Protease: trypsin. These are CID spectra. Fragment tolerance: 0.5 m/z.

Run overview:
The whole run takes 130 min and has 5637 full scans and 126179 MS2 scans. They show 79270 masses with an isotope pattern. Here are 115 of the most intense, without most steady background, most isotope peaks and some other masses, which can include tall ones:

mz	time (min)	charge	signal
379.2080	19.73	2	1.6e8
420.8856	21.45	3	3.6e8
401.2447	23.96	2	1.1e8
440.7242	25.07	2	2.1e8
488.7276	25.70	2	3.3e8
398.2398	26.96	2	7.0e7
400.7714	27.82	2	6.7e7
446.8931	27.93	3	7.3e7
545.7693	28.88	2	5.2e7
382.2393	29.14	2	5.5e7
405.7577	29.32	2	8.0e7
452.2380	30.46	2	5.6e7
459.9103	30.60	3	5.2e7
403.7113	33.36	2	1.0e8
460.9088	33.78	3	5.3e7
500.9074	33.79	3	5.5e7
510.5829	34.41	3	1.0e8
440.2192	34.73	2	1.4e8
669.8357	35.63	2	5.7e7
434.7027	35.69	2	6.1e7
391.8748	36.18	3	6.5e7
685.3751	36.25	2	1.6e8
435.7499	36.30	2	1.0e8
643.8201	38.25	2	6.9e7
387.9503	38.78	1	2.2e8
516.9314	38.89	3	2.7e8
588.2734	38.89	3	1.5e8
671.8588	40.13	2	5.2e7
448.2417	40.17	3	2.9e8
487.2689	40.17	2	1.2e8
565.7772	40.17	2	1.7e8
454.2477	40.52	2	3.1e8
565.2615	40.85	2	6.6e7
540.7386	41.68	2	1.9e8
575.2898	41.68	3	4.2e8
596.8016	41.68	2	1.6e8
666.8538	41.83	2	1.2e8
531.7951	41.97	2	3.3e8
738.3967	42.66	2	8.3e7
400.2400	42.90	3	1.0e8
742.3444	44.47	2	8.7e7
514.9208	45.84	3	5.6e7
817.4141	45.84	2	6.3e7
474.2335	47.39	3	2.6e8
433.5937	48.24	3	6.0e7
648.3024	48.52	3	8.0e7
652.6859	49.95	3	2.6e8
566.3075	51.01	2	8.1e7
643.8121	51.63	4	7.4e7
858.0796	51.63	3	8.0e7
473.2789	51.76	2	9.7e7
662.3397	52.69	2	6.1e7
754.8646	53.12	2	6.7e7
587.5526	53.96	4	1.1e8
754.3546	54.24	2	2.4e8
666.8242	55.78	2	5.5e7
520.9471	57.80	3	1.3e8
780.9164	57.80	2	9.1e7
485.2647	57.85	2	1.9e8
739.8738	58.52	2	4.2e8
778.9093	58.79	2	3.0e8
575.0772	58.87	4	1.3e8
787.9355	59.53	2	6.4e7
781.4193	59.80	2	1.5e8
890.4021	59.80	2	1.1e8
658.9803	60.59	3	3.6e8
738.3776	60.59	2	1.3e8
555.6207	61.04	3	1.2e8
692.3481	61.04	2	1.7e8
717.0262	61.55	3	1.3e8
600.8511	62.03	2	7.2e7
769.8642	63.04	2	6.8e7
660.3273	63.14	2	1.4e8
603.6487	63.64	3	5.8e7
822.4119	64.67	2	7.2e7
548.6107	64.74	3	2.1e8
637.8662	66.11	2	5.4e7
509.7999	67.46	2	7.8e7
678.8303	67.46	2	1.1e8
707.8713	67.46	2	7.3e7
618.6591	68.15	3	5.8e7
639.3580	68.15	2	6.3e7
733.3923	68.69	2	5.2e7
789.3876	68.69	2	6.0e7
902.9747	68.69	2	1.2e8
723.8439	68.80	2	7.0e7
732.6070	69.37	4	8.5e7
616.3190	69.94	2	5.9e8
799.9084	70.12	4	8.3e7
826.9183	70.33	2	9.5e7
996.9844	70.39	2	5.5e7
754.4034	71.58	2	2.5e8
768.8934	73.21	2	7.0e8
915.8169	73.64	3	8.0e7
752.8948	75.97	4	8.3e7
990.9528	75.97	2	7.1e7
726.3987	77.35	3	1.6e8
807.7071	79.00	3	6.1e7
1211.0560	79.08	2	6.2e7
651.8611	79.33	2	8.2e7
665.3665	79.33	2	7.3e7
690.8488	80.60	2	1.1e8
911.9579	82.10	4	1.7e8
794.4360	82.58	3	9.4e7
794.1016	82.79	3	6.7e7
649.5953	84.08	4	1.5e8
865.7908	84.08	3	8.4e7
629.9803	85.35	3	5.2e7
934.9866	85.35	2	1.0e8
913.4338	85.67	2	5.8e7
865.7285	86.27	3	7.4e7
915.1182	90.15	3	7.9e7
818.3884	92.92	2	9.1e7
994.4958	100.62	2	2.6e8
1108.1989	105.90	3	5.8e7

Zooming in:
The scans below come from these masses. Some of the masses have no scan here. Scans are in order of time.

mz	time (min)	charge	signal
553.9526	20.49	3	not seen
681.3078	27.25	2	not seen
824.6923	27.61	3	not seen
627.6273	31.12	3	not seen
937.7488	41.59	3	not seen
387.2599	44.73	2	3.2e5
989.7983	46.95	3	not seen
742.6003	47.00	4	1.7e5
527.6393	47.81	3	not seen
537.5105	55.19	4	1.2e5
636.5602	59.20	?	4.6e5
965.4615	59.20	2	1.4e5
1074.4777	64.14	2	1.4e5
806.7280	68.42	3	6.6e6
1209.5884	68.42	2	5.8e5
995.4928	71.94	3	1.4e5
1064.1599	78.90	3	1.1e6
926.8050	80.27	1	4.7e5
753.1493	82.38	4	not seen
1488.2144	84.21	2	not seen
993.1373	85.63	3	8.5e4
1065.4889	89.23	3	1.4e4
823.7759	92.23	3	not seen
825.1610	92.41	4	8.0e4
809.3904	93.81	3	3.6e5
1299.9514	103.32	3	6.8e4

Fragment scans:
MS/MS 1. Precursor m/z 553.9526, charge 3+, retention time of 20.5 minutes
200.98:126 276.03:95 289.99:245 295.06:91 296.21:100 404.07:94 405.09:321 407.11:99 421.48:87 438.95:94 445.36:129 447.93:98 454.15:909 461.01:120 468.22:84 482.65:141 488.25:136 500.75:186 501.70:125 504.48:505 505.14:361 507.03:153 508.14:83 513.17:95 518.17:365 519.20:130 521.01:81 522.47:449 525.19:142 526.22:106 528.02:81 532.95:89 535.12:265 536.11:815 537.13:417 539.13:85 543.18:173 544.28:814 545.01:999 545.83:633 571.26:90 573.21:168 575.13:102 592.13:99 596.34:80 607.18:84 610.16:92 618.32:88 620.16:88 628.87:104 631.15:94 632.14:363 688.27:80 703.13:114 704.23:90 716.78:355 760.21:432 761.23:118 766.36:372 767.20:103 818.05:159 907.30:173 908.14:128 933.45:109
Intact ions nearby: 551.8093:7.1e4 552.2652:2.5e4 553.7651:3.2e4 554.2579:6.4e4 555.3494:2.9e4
Peptide: KVLGNPSNEEMN(deam)AKK, probability 30%; or KVLGNPSN(deam)EEMNAKK, probability 10%
These differ only in where the modification sits.
Marked peaks, taking the likeliest candidate: 482.65 = y8^2, 632.14 = y11^2, 716.78 = y13^2, 766.36 = y14^2, 535.12 = b10^2

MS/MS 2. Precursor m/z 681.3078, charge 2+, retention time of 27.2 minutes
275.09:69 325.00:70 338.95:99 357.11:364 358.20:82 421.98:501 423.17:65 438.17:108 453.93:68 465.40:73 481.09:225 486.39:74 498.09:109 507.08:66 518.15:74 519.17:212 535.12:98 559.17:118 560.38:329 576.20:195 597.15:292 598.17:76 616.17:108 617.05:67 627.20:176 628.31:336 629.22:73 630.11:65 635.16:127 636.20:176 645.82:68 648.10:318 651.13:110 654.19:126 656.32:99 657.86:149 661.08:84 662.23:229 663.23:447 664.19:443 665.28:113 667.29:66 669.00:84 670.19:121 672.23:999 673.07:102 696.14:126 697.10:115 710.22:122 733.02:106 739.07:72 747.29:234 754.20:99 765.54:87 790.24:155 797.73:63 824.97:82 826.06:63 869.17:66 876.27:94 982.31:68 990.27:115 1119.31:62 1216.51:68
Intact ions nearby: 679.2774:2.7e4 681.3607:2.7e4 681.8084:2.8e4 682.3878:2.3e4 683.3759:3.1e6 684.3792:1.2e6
Peptide: ELENEVEN(deam)EQK, probability 80%; or ELENEVENEQ(deam)K, probability 15%
These differ only in where the modification sits.
Marked peaks, taking the likeliest candidate: 275.09 = y2, 519.17 = y4, 648.10 = y5, 747.29 = y6, 876.27 = y7, 990.27 = y8, 1119.31 = y9, 560.38 = y9^2, 597.15 = b5-18, 696.14 = b6-18, 672.23 = p-18^2

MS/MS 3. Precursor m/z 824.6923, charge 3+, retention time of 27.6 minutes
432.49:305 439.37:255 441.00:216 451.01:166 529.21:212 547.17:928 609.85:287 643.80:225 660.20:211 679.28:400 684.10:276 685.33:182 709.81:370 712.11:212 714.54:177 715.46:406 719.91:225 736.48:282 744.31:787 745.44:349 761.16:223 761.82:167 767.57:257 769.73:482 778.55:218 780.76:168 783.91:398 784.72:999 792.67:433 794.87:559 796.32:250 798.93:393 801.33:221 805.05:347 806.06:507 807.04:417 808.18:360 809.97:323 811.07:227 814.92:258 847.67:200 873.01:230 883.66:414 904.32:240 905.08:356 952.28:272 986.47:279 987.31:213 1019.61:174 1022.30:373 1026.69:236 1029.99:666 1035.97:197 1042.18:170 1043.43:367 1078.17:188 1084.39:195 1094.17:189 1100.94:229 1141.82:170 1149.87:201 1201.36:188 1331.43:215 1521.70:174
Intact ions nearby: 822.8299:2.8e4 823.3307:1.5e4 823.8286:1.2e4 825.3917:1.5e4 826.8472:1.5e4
Peptide: SC(cam)RNPEQNPC(cam)SVHAQC(cam)IEER via the M+1 peak, probability 30%
Marked peaks: 744.31 = b6, 986.47 = b8, 715.46 = b12^2, 783.91 = b13^2, 883.66 = b15^2, 1084.39 = b18^2, 529.21 = y4-17, 745.44 = b6 M+1, 987.31 = b8 M+1

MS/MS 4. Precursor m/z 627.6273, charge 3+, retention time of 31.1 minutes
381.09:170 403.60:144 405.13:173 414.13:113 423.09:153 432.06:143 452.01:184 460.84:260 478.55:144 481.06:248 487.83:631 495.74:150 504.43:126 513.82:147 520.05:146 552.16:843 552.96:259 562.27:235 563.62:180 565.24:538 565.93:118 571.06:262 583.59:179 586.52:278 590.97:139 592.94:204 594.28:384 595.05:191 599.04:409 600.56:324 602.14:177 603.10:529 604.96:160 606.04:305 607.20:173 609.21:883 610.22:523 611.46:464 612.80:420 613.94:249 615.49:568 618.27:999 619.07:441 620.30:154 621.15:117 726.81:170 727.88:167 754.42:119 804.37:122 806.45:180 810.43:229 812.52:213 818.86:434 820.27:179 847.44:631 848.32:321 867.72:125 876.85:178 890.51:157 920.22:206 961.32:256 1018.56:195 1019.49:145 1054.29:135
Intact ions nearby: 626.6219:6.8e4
Peptide: KQEEFDIANNGSSQAN(deam)K, probability 55%; or KQEEFDIANN(deam)GSSQANK, probability 25%; or KQEEFDIANNGSSQ(deam)ANK, probability 15%
These differ only in where the modification sits.
Marked peaks, taking the likeliest candidate: 806.45 = y8, 403.60 = y8^2, 920.22 = y9, 460.84 = y9^2, 876.85 = y16^2, 890.51 = b7, 961.32 = b8, 810.43 = b15^2

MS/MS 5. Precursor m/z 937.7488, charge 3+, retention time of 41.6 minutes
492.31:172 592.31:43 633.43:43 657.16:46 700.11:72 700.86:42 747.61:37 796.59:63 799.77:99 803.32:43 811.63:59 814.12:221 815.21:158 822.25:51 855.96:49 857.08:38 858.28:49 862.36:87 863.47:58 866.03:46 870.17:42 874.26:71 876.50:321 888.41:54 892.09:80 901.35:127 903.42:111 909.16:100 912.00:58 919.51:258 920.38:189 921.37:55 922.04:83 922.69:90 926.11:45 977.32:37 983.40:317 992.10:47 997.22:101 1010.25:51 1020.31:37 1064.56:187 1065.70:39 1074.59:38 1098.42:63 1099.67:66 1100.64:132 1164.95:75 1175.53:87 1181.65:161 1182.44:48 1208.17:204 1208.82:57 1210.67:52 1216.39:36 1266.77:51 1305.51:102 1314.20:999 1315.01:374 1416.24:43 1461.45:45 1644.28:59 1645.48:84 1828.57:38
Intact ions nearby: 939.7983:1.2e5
Peptide: SPPDSEAYYGETDSDVDGPATQEKPR, probability 90%
Marked peaks: 492.31 = y9^2, 1098.42 = y10, 901.35 = y17^2, 1064.56 = y19^2, 1208.17 = y22^2, 1314.20 = y24^2, 876.50 = y24^3, 909.16 = y25^3, 1010.25 = b9, 1828.57 = b17, 992.10 = b19^2, 983.40 = y9 or y18^2, 1305.51 = y24-18^2 or y24-17^2

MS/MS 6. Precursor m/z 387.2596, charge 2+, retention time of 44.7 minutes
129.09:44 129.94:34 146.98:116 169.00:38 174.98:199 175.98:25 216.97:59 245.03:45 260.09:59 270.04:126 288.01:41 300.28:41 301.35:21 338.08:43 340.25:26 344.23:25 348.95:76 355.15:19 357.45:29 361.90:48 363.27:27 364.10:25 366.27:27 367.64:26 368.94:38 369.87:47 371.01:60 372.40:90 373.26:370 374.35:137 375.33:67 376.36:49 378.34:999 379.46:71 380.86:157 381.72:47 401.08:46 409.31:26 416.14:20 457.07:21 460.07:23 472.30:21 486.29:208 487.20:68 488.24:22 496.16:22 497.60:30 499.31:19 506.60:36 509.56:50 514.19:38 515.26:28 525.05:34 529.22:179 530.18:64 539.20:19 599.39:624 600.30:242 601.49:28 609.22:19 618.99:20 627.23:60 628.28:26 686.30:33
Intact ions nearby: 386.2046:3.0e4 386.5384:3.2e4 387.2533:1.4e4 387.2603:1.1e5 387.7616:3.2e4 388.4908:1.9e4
Peptide: SSILIIK, probability 98%
Marked peaks: 373.26 = y3, 486.29 = y4, 599.39 = y5, 174.98 = b2, 288.01 = b3, 401.08 = b4, 514.19 = b5, 355.15 = y3-18, 270.04 = b3-18, 496.16 = b5-18, 609.22 = b6-18, 146.98 = a2 or y1, 378.34 = p-18^2, 487.20 = y4 M+1, 600.30 = y5 M+1

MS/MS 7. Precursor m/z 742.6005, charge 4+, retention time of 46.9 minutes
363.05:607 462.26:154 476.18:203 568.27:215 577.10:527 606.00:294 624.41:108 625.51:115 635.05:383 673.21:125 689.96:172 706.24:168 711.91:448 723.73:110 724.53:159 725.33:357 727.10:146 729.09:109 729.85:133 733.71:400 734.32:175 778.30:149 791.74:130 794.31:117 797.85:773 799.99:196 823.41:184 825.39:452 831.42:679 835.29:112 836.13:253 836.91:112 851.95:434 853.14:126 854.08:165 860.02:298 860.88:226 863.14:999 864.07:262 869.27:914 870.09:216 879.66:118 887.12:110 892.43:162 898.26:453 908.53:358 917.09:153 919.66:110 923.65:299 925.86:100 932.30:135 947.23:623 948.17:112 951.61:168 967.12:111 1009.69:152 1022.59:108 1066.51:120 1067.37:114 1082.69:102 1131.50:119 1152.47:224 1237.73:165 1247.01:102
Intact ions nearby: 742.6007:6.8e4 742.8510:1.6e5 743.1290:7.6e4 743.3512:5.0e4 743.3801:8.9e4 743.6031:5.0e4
Peptide: HIHQELDKELGESEGLSDDEETISTR, probability 99%
Marked peaks: 363.05 = y3, 476.18 = y4, 577.10 = y5, 706.24 = y6, 835.29 = y7, 1152.47 = y10, 863.14 = y16^2, 919.66 = y17^2, 823.41 = b14^2, 851.95 = b15^2, 908.53 = b16^2, 635.05 = b17^3, 1009.69 = b18^2, 711.91 = b19^3, 1131.50 = b20^2, 797.85 = b21^3, 831.42 = b22^3, 869.27 = b23^3, 898.26 = b24^3, 932.30 = y8-18

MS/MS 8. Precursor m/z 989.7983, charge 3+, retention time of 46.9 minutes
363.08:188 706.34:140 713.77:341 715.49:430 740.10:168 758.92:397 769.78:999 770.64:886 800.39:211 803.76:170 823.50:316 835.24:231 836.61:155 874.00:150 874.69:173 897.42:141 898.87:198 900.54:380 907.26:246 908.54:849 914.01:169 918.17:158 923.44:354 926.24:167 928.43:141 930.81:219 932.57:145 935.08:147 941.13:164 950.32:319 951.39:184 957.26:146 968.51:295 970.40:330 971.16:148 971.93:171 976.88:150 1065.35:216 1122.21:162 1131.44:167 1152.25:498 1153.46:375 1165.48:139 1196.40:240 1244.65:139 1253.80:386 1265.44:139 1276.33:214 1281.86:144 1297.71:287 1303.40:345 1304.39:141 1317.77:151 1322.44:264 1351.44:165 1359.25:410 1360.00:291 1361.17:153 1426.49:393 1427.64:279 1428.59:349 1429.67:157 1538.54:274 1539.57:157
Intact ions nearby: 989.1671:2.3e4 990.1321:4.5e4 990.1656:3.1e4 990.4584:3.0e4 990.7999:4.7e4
The same neutral mass as scan 7, at another charge and at about the same time. Shared peaks include that scan's b14^2, b16^2, b20^2, y3, y6, y7 and y10.
Peptide: HIHQELDKELGESEGLSDDEETISTR, probability 90%
Marked peaks: 363.08 = y3, 706.34 = y6, 835.24 = y7, 950.32 = y8, 1065.35 = y9, 1152.25 = y10, 1265.44 = y11, 1322.44 = y12, 1538.54 = y14, 769.78 = y14^2, 1359.25 = y24^2, 715.49 = b12^2, 758.92 = b13^2, 823.50 = b14^2, 908.54 = b16^2, 1131.44 = b20^2, 1196.40 = b21^2, 1303.40 = b23^2, 951.39 = y8 M+1, 1539.57 = y14 M+1

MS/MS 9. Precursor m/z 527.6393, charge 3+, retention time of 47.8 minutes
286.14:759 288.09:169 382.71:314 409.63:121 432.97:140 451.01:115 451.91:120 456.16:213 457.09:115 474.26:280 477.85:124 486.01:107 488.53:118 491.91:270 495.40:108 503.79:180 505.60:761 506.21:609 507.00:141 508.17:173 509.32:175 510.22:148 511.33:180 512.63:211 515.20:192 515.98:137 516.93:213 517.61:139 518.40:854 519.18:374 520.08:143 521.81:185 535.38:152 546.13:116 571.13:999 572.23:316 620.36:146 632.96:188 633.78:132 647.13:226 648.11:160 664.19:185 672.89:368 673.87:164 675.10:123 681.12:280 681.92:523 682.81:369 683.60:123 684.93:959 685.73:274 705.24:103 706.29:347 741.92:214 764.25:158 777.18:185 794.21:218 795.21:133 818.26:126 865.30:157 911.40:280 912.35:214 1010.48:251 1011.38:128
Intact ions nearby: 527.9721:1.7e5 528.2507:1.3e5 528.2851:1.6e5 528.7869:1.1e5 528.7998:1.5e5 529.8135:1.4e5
Peptide: IVEVAVGDKVPADIR, probability 50%; or IVEVAVGDKVPADLR, probability 50%
I/L variants: identical fragment masses.
Marked peaks, taking the likeliest candidate: 288.09 = y2, 474.26 = y4, 571.13 = y5, 286.14 = y5^2, 486.01 = y9^2, 535.38 = y10^2, 620.36 = y12^2, 684.93 = y13^2, 911.40 = b9, 1010.48 = b10, 505.60 = b10^2, 456.16 = b9^2 or y4-18, 521.81 = p-18^3, 572.23 = y5 M+1, 1011.38 = b10 M+1

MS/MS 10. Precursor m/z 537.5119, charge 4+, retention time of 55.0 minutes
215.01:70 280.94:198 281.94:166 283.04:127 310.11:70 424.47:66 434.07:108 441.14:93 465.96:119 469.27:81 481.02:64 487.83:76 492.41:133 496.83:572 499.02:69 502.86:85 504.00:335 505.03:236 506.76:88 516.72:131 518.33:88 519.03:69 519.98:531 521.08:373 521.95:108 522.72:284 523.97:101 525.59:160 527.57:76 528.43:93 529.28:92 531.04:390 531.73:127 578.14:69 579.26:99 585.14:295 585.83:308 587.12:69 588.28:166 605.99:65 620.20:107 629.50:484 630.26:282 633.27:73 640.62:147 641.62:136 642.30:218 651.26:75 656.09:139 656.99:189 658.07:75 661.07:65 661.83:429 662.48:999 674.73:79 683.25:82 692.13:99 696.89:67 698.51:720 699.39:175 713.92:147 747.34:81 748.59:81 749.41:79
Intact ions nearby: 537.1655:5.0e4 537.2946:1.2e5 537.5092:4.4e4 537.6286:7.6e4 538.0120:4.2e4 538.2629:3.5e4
Peptide: unassigned

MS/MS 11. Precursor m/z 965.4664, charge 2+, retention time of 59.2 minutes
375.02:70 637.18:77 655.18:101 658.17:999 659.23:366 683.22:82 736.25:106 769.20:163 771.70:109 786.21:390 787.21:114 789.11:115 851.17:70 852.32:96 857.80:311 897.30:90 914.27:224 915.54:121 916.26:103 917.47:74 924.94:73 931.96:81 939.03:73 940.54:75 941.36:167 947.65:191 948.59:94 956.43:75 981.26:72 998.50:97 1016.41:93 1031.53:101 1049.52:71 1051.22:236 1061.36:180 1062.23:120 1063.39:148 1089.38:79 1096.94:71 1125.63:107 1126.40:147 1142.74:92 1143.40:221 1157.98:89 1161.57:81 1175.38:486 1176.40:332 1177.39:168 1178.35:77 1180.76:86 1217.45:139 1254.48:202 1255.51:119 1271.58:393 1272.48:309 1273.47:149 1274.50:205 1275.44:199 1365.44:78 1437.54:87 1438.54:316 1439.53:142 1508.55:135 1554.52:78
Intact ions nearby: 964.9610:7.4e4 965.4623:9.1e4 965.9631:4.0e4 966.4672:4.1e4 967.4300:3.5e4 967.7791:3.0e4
Peptide: no confident match

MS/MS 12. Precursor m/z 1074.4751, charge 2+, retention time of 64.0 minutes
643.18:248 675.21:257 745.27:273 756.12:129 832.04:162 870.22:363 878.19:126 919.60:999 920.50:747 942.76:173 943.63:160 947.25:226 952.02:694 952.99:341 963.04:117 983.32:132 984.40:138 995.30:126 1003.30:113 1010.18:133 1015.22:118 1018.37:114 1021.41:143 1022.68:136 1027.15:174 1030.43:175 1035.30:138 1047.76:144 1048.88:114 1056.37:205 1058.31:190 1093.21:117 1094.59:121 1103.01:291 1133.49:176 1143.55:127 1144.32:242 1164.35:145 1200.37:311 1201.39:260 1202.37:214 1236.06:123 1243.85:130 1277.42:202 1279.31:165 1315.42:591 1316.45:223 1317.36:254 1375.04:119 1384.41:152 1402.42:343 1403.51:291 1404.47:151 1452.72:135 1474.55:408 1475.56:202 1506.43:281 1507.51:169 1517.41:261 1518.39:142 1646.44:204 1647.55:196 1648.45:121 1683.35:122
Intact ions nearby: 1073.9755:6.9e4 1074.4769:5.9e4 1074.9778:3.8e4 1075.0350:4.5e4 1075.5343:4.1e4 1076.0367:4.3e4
Peptide: LMAGQEDSN(deam)GC(cam)INYEAFVK via the M+1 peak, probability 90%
Marked peaks: 756.12 = y6, 870.22 = y7, 983.32 = y8, 1200.37 = y10, 1315.42 = y11, 1402.42 = y12, 1517.41 = y13, 1646.44 = y14, 952.02 = y17^2, 745.27 = b7, 832.04 = b8, 947.25 = b9, 1164.35 = b11, 1277.42 = b12, 1683.35 = b15, 1384.41 = y12-18, 1201.39 = y10 M+1, 1316.45 = y11 M+1, 1403.51 = y12 M+1, 1518.39 = y13 M+1, 1647.55 = y14 M+1

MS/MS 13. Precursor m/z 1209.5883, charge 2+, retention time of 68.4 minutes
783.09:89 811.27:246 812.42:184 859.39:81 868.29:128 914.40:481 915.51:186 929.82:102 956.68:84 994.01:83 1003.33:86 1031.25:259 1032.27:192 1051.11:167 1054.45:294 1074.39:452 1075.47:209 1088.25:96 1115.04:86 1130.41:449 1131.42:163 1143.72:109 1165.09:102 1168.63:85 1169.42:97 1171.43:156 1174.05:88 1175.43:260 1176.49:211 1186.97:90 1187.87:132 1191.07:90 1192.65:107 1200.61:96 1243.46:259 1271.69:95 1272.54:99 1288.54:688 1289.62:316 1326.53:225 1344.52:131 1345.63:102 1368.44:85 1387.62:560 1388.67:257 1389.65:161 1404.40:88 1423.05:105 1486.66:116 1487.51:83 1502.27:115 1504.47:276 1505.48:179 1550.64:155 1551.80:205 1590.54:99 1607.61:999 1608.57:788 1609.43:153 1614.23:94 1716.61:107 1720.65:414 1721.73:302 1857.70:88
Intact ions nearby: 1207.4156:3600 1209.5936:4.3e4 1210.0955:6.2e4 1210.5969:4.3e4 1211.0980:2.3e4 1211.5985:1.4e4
Peptide: MWNEHLGYVLTC(cam)PSNLGTGLR, probability 99%
Marked peaks: 914.40 = y9, 1074.39 = y10, 1175.43 = y11, 1288.54 = y12, 1387.62 = y13, 1550.64 = y14, 1607.61 = y15, 1720.65 = y16, 1857.70 = y17, 994.01 = y18^2, 1051.11 = y19^2, 811.27 = b6, 868.29 = b7, 1031.25 = b8, 1130.41 = b9, 1243.46 = b10, 1344.52 = b11, 1504.47 = b12, 1326.53 = b11-18, 1003.33 = a8, 1200.61 = p-18^2, 915.51 = y9 M+1, 1032.27 = b8 M+1, 1075.47 = y10 M+1, 1131.42 = b9 M+1, 1176.49 = y11 M+1, 1289.62 = y12 M+1, 1345.63 = b11 M+1, 1388.67 = y13 M+1, 1505.48 = b12 M+1, 1608.57 = y15 M+1, 1721.73 = y16 M+1

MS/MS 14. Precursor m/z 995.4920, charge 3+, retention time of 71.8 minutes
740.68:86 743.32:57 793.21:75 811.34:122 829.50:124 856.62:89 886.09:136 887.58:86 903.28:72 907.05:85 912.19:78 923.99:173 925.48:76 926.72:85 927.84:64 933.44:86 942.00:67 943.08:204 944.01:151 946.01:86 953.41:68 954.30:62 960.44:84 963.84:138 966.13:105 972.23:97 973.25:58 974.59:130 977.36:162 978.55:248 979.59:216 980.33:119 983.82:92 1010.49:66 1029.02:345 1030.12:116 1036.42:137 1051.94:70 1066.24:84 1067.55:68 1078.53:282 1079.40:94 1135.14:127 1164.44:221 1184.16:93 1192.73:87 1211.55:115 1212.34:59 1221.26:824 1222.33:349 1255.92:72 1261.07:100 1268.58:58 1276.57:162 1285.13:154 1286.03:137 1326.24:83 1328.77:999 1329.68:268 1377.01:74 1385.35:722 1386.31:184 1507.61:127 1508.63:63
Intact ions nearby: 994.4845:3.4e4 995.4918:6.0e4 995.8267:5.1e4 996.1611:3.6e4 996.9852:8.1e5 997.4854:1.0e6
Peptide: SQLSQGDLVVAIDGVNTDTMTHLEAQNK, probability 90%
Marked peaks: 887.58 = y16^2, 1029.02 = y19^2, 1078.53 = y20^2, 1135.14 = y21^2, 1192.73 = y22^2, 1221.26 = y23^2, 1285.13 = y24^2, 1328.77 = y25^2, 1385.35 = y26^2, 923.99 = y26^3, 829.50 = b8, 1211.55 = b12, 907.05 = b18^2, 811.34 = b8-18, 1010.49 = b10-17

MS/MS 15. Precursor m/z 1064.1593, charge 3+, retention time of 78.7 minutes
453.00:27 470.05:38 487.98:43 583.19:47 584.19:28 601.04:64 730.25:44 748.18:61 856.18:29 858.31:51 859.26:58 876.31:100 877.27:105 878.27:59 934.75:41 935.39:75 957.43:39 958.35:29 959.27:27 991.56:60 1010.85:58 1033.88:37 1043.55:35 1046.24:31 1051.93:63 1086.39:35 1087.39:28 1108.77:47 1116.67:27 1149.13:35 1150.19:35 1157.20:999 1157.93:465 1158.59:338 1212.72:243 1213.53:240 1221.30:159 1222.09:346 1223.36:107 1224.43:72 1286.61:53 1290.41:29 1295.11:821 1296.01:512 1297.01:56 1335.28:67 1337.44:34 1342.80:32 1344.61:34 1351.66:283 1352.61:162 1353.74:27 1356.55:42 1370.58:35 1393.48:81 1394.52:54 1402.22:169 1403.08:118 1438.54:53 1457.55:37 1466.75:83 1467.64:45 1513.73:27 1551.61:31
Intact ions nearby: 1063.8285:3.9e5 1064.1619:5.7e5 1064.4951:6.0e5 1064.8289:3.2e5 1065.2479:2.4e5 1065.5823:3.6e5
Peptide: C(cam)PETLFQPSFIGMESAGIHETTYN(deam)SIMK via the M+1 peak, probability 80%; or C(cam)PETLFQ(deam)PSFIGMESAGIHETTYNSIMK via the M+1 peak, probability 5%
Marked peaks, taking the likeliest candidate: 1337.44 = y11, 1157.20 = y21^2, 1221.30 = y22^2, 1295.11 = y23^2, 1351.66 = y24^2, 1402.22 = y25^2, 1466.75 = y26^2, 487.98 = b4, 601.04 = b5, 748.18 = b6, 876.31 = b7, 1051.93 = b19^2, 1116.67 = b20^2, 1356.55 = b24^2, 1212.72 = y22-18^2, 470.05 = b4-18, 583.19 = b5-18, 730.25 = b6-18, 858.31 = b7-18, 859.26 = b7-17, 1393.48 = y25-18^2 or y25-17^2

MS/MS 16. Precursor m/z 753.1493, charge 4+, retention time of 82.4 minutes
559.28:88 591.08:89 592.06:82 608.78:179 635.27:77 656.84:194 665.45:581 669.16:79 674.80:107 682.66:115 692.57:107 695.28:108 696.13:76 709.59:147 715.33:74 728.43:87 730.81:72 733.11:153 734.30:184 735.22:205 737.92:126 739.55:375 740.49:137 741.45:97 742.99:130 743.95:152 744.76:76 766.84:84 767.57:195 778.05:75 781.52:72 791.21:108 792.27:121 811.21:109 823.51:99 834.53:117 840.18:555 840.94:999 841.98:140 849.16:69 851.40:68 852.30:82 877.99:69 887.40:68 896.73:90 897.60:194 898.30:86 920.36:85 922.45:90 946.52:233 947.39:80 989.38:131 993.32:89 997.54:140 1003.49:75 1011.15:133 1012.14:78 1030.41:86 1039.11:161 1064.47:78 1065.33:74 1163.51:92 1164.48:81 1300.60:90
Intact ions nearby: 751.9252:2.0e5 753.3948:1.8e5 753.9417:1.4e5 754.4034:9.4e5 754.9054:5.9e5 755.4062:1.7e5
Peptide: unassigned

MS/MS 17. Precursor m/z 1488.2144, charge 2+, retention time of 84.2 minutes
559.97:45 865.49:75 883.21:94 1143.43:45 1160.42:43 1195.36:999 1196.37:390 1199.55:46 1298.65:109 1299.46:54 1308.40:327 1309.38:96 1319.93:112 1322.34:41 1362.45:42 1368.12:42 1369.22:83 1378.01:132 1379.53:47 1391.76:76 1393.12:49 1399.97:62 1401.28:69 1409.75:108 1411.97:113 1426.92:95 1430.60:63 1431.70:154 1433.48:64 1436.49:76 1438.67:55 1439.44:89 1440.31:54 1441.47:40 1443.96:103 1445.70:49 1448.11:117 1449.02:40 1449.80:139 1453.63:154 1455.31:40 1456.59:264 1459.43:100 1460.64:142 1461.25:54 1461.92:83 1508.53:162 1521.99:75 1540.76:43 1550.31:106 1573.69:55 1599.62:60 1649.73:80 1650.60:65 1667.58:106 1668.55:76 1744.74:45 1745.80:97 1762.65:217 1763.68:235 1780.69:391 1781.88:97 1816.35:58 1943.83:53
Peptide: VTATYNQSPASFLSSILPSQPDYC(cam)NSK, probability 60%
Marked peaks: 883.21 = y7, 1195.36 = y10, 1308.40 = y11, 1508.53 = y13, 1438.67 = y26^2, 1667.58 = b16, 1780.69 = b17, 1362.45 = b13-18, 1649.73 = b16-18, 1762.65 = b17-18, 1196.37 = y10 M+1, 1309.38 = y11 M+1, 1668.55 = b16 M+1, 1781.88 = b17 M+1

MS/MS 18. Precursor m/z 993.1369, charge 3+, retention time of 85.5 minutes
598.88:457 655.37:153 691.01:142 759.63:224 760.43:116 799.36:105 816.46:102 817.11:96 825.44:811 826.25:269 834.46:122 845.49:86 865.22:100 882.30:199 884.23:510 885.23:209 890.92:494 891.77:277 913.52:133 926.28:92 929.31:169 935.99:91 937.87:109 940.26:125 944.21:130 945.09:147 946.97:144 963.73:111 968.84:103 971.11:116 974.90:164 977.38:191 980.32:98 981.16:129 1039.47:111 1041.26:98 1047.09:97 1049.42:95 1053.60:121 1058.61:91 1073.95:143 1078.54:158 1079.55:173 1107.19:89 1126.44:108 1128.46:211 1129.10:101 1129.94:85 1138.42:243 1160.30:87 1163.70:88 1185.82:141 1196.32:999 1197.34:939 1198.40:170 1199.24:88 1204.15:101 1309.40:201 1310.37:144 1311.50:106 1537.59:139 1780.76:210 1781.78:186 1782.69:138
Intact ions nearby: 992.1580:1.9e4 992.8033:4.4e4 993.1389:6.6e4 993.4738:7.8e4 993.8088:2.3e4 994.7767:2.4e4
Peptide: VTATYNQSPASFLSSILPSQPDYC(cam)N(deam)SK via the M+1 peak, probability 70%
Marked peaks: 884.23 = y7, 1196.32 = y10, 598.88 = y10^2, 1309.40 = y11, 655.37 = y11^2, 929.31 = y16^2, 865.22 = b8, 691.01 = b13^2, 834.46 = b16^2, 1780.76 = b17, 890.92 = b17^2, 1047.09 = b20^2, 825.44 = b16-18^2, 885.23 = y7 M+1, 1197.34 = y10 M+1, 1310.37 = y11 M+1, 1781.78 = b17 M+1

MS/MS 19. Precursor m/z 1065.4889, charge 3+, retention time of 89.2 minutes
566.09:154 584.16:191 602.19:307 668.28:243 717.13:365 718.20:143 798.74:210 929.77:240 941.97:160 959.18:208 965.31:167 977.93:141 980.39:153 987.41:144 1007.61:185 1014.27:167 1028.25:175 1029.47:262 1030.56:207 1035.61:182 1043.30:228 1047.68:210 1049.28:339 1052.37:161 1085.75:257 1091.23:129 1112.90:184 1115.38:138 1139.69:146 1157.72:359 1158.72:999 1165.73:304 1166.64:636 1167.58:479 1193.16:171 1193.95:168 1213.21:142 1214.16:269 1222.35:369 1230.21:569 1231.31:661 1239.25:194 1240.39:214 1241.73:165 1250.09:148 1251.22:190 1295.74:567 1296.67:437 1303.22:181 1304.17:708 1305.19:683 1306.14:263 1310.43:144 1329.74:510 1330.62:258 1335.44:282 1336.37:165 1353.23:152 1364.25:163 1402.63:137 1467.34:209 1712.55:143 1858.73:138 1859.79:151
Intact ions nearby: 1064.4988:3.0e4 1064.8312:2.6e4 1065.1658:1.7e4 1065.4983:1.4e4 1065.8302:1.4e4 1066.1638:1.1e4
Peptide: STFFNVLTNSQASAENFPFC(cam)TIDPNESR via the M+1 peak, probability 40%; or STFFNVLTN(deam)SQASAENFPFC(cam)TIDPNESR, probability 10%; or STFFNVLTNSQ(deam)ASAENFPFC(cam)TIDPNESR, probability 5%
Marked peaks, taking the likeliest candidate: 602.19 = y5, 717.13 = y6, 1091.23 = y9, 1335.44 = y11, 798.74 = y13^2, 977.93 = y17^2, 1085.75 = y19^2, 1193.16 = y21^2, 1310.43 = b12, 1858.73 = b17, 929.77 = b17^2, 1052.37 = b19^2, 584.16 = y5-18, 1222.35 = b11-17, 1230.21 = b22-18^2, 668.28 = y11^2 or a6, 1239.25 = b22^2 or b11, 718.20 = y6 M+1, 1336.37 = y11 M+1, 1859.79 = b17 M+1

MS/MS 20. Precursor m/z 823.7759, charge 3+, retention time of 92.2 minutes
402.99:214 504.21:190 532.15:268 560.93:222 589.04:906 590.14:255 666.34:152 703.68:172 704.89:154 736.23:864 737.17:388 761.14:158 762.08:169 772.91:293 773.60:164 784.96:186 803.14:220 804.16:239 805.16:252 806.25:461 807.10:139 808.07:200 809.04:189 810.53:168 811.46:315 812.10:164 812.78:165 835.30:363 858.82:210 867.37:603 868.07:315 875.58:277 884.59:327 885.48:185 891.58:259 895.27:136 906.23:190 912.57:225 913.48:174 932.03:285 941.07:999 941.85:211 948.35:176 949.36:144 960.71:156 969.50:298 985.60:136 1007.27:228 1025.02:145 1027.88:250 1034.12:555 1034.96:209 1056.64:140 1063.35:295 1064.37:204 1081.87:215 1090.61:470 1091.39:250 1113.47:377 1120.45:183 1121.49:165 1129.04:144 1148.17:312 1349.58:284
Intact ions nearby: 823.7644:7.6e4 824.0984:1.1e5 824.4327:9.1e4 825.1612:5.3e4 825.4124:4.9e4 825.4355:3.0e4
Peptide: YTLTVKDAALSDAGEVVFSVLGLT, probability 90%
Marked peaks: 402.99 = y4, 589.04 = y6, 736.23 = y7, 835.30 = y8, 1063.35 = y10, 1120.45 = y11, 1349.58 = b13, 703.68 = b14^2, 867.37 = b17^2, 941.07 = b18^2, 1034.12 = b20^2, 1090.61 = b21^2, 666.34 = b13-18^2, 932.03 = b18-18^2, 1025.02 = b20-18^2, 590.14 = y6 M+1, 737.17 = y7 M+1, 1064.37 = y10 M+1, 1121.49 = y11 M+1

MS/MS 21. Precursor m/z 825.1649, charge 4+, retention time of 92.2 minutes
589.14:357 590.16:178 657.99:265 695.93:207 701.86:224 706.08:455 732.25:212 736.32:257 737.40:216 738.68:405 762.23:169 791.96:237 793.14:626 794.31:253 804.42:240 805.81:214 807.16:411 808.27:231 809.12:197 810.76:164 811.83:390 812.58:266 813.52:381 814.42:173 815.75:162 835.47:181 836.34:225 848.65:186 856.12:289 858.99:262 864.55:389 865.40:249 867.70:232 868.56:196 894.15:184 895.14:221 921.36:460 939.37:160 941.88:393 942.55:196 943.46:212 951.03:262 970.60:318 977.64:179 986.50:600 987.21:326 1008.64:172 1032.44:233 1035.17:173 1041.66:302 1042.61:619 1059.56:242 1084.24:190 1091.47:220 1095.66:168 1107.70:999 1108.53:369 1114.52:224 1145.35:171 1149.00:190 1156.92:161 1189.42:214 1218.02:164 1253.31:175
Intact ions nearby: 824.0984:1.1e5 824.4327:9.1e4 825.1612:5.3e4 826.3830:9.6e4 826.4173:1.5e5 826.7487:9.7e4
Peptide: VLGAHILGPGAGEMVNEAALALEYGASCEDIAR, probability 90%
Marked peaks: 706.08 = y6, 793.14 = y7, 864.55 = y8, 921.36 = y9, 1084.24 = y10, 701.86 = b15^2, 858.99 = b18^2, 951.03 = b20^2, 1107.70 = b23^2, 1253.31 = b26^2, 986.50 = b11 or b21^2, 794.31 = y7 M+1, 865.40 = y8 M+1

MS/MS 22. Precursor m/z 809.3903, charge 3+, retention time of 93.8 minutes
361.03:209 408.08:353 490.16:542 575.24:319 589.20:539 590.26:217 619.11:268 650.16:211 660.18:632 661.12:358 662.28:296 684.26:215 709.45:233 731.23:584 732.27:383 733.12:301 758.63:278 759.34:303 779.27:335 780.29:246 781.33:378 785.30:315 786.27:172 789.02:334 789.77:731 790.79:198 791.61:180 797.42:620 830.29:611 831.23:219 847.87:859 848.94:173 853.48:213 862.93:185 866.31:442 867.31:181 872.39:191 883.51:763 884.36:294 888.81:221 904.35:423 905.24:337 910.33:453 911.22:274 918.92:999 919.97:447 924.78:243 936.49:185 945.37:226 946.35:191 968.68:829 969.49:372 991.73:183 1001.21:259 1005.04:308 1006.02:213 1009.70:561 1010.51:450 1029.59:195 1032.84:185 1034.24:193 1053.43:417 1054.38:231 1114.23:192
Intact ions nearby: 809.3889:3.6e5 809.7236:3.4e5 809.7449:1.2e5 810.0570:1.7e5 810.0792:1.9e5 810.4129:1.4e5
Peptide: KQESDWVSVVMQVMELESSSK, probability 90%; or TASEMVLADDNFSTIVAAVEEGR via the M+1 peak, probability 5%
More than one sequence is compatible with the scan.
Marked peaks, taking the likeliest candidate: 408.08 = y4, 650.16 = y6, 779.27 = y7, 910.33 = y8, 684.26 = y12^2, 709.45 = b12^2, 759.34 = b13^2, 888.81 = b15^2, 945.37 = b16^2, 1053.43 = b18^2, 936.49 = b16-18^2, 911.22 = y8 M+1

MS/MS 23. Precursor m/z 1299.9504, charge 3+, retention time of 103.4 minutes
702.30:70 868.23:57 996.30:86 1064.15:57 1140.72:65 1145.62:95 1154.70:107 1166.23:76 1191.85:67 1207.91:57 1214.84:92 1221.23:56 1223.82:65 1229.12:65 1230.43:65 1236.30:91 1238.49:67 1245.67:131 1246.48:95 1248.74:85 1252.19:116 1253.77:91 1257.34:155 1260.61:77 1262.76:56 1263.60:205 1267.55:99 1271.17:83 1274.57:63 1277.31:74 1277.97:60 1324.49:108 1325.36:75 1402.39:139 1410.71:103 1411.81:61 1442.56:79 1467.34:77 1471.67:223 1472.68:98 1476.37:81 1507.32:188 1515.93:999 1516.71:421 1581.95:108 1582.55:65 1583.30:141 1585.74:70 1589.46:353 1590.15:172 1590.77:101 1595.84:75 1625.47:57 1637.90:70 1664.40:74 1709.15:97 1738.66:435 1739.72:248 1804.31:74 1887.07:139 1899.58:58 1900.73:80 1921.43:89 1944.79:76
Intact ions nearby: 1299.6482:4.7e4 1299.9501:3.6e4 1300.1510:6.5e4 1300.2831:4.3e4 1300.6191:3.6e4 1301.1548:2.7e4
Peptide: LYGEQEFPIC(cam)QEYLDGVIQFYHTTIESVDFQK via the M+1 peak, probability 35%
Marked peaks: 1064.15 = y18^2, 1410.71 = y23^2, 1515.93 = y25^2, 1589.46 = y26^2, 1145.62 = y28^3, 1207.91 = y30^3, 1738.66 = b29^2, 702.30 = b6-18, 1709.15 = y28-18^2 or y28-17^2

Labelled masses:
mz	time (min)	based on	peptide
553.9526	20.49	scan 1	KVLGNPSNEEMN(deam)AKK (only a guess)
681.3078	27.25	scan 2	ELENEVEN(deam)EQK (site uncertain)
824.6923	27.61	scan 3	SC(cam)RNPEQNPC(cam)SVHAQC(cam)IEER via the M+1 peak (only a guess)
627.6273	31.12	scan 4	KQEEFDIANNGSSQAN(deam)K (site uncertain)
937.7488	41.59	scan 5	SPPDSEAYYGETDSDVDGPATQEKPR
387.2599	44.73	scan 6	SSILIIK
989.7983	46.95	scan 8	HIHQELDKELGESEGLSDDEETISTR
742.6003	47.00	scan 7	HIHQELDKELGESEGLSDDEETISTR
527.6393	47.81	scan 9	IVEVAVGDKVPADIR (I or L uncertain)
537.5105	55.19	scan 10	unassigned
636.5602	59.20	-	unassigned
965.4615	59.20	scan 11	unassigned
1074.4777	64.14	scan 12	LMAGQEDSN(deam)GC(cam)INYEAFVK via the M+1 peak
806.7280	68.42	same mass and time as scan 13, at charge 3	MWNEHLGYVLTC(cam)PSNLGTGLR
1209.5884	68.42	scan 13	MWNEHLGYVLTC(cam)PSNLGTGLR
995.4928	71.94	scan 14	SQLSQGDLVVAIDGVNTDTMTHLEAQNK
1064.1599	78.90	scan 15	C(cam)PETLFQPSFIGMESAGIHETTYN(deam)SIMK via the M+1 peak (uncertain)
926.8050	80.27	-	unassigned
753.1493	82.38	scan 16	unassigned
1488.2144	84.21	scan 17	VTATYNQSPASFLSSILPSQPDYC(cam)NSK (uncertain)
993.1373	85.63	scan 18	VTATYNQSPASFLSSILPSQPDYC(cam)N(deam)SK via the M+1 peak (uncertain)
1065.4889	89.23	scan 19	STFFNVLTNSQASAENFPFC(cam)TIDPNESR via the M+1 peak (only a guess)
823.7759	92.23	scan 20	YTLTVKDAALSDAGEVVFSVLGLT
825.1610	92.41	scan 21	VLGAHILGPGAGEMVNEAALALEYGASCEDIAR
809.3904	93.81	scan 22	KQESDWVSVVMQVMELESSSK
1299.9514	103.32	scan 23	LYGEQEFPIC(cam)QEYLDGVIQFYHTTIESVDFQK via the M+1 peak (only a guess)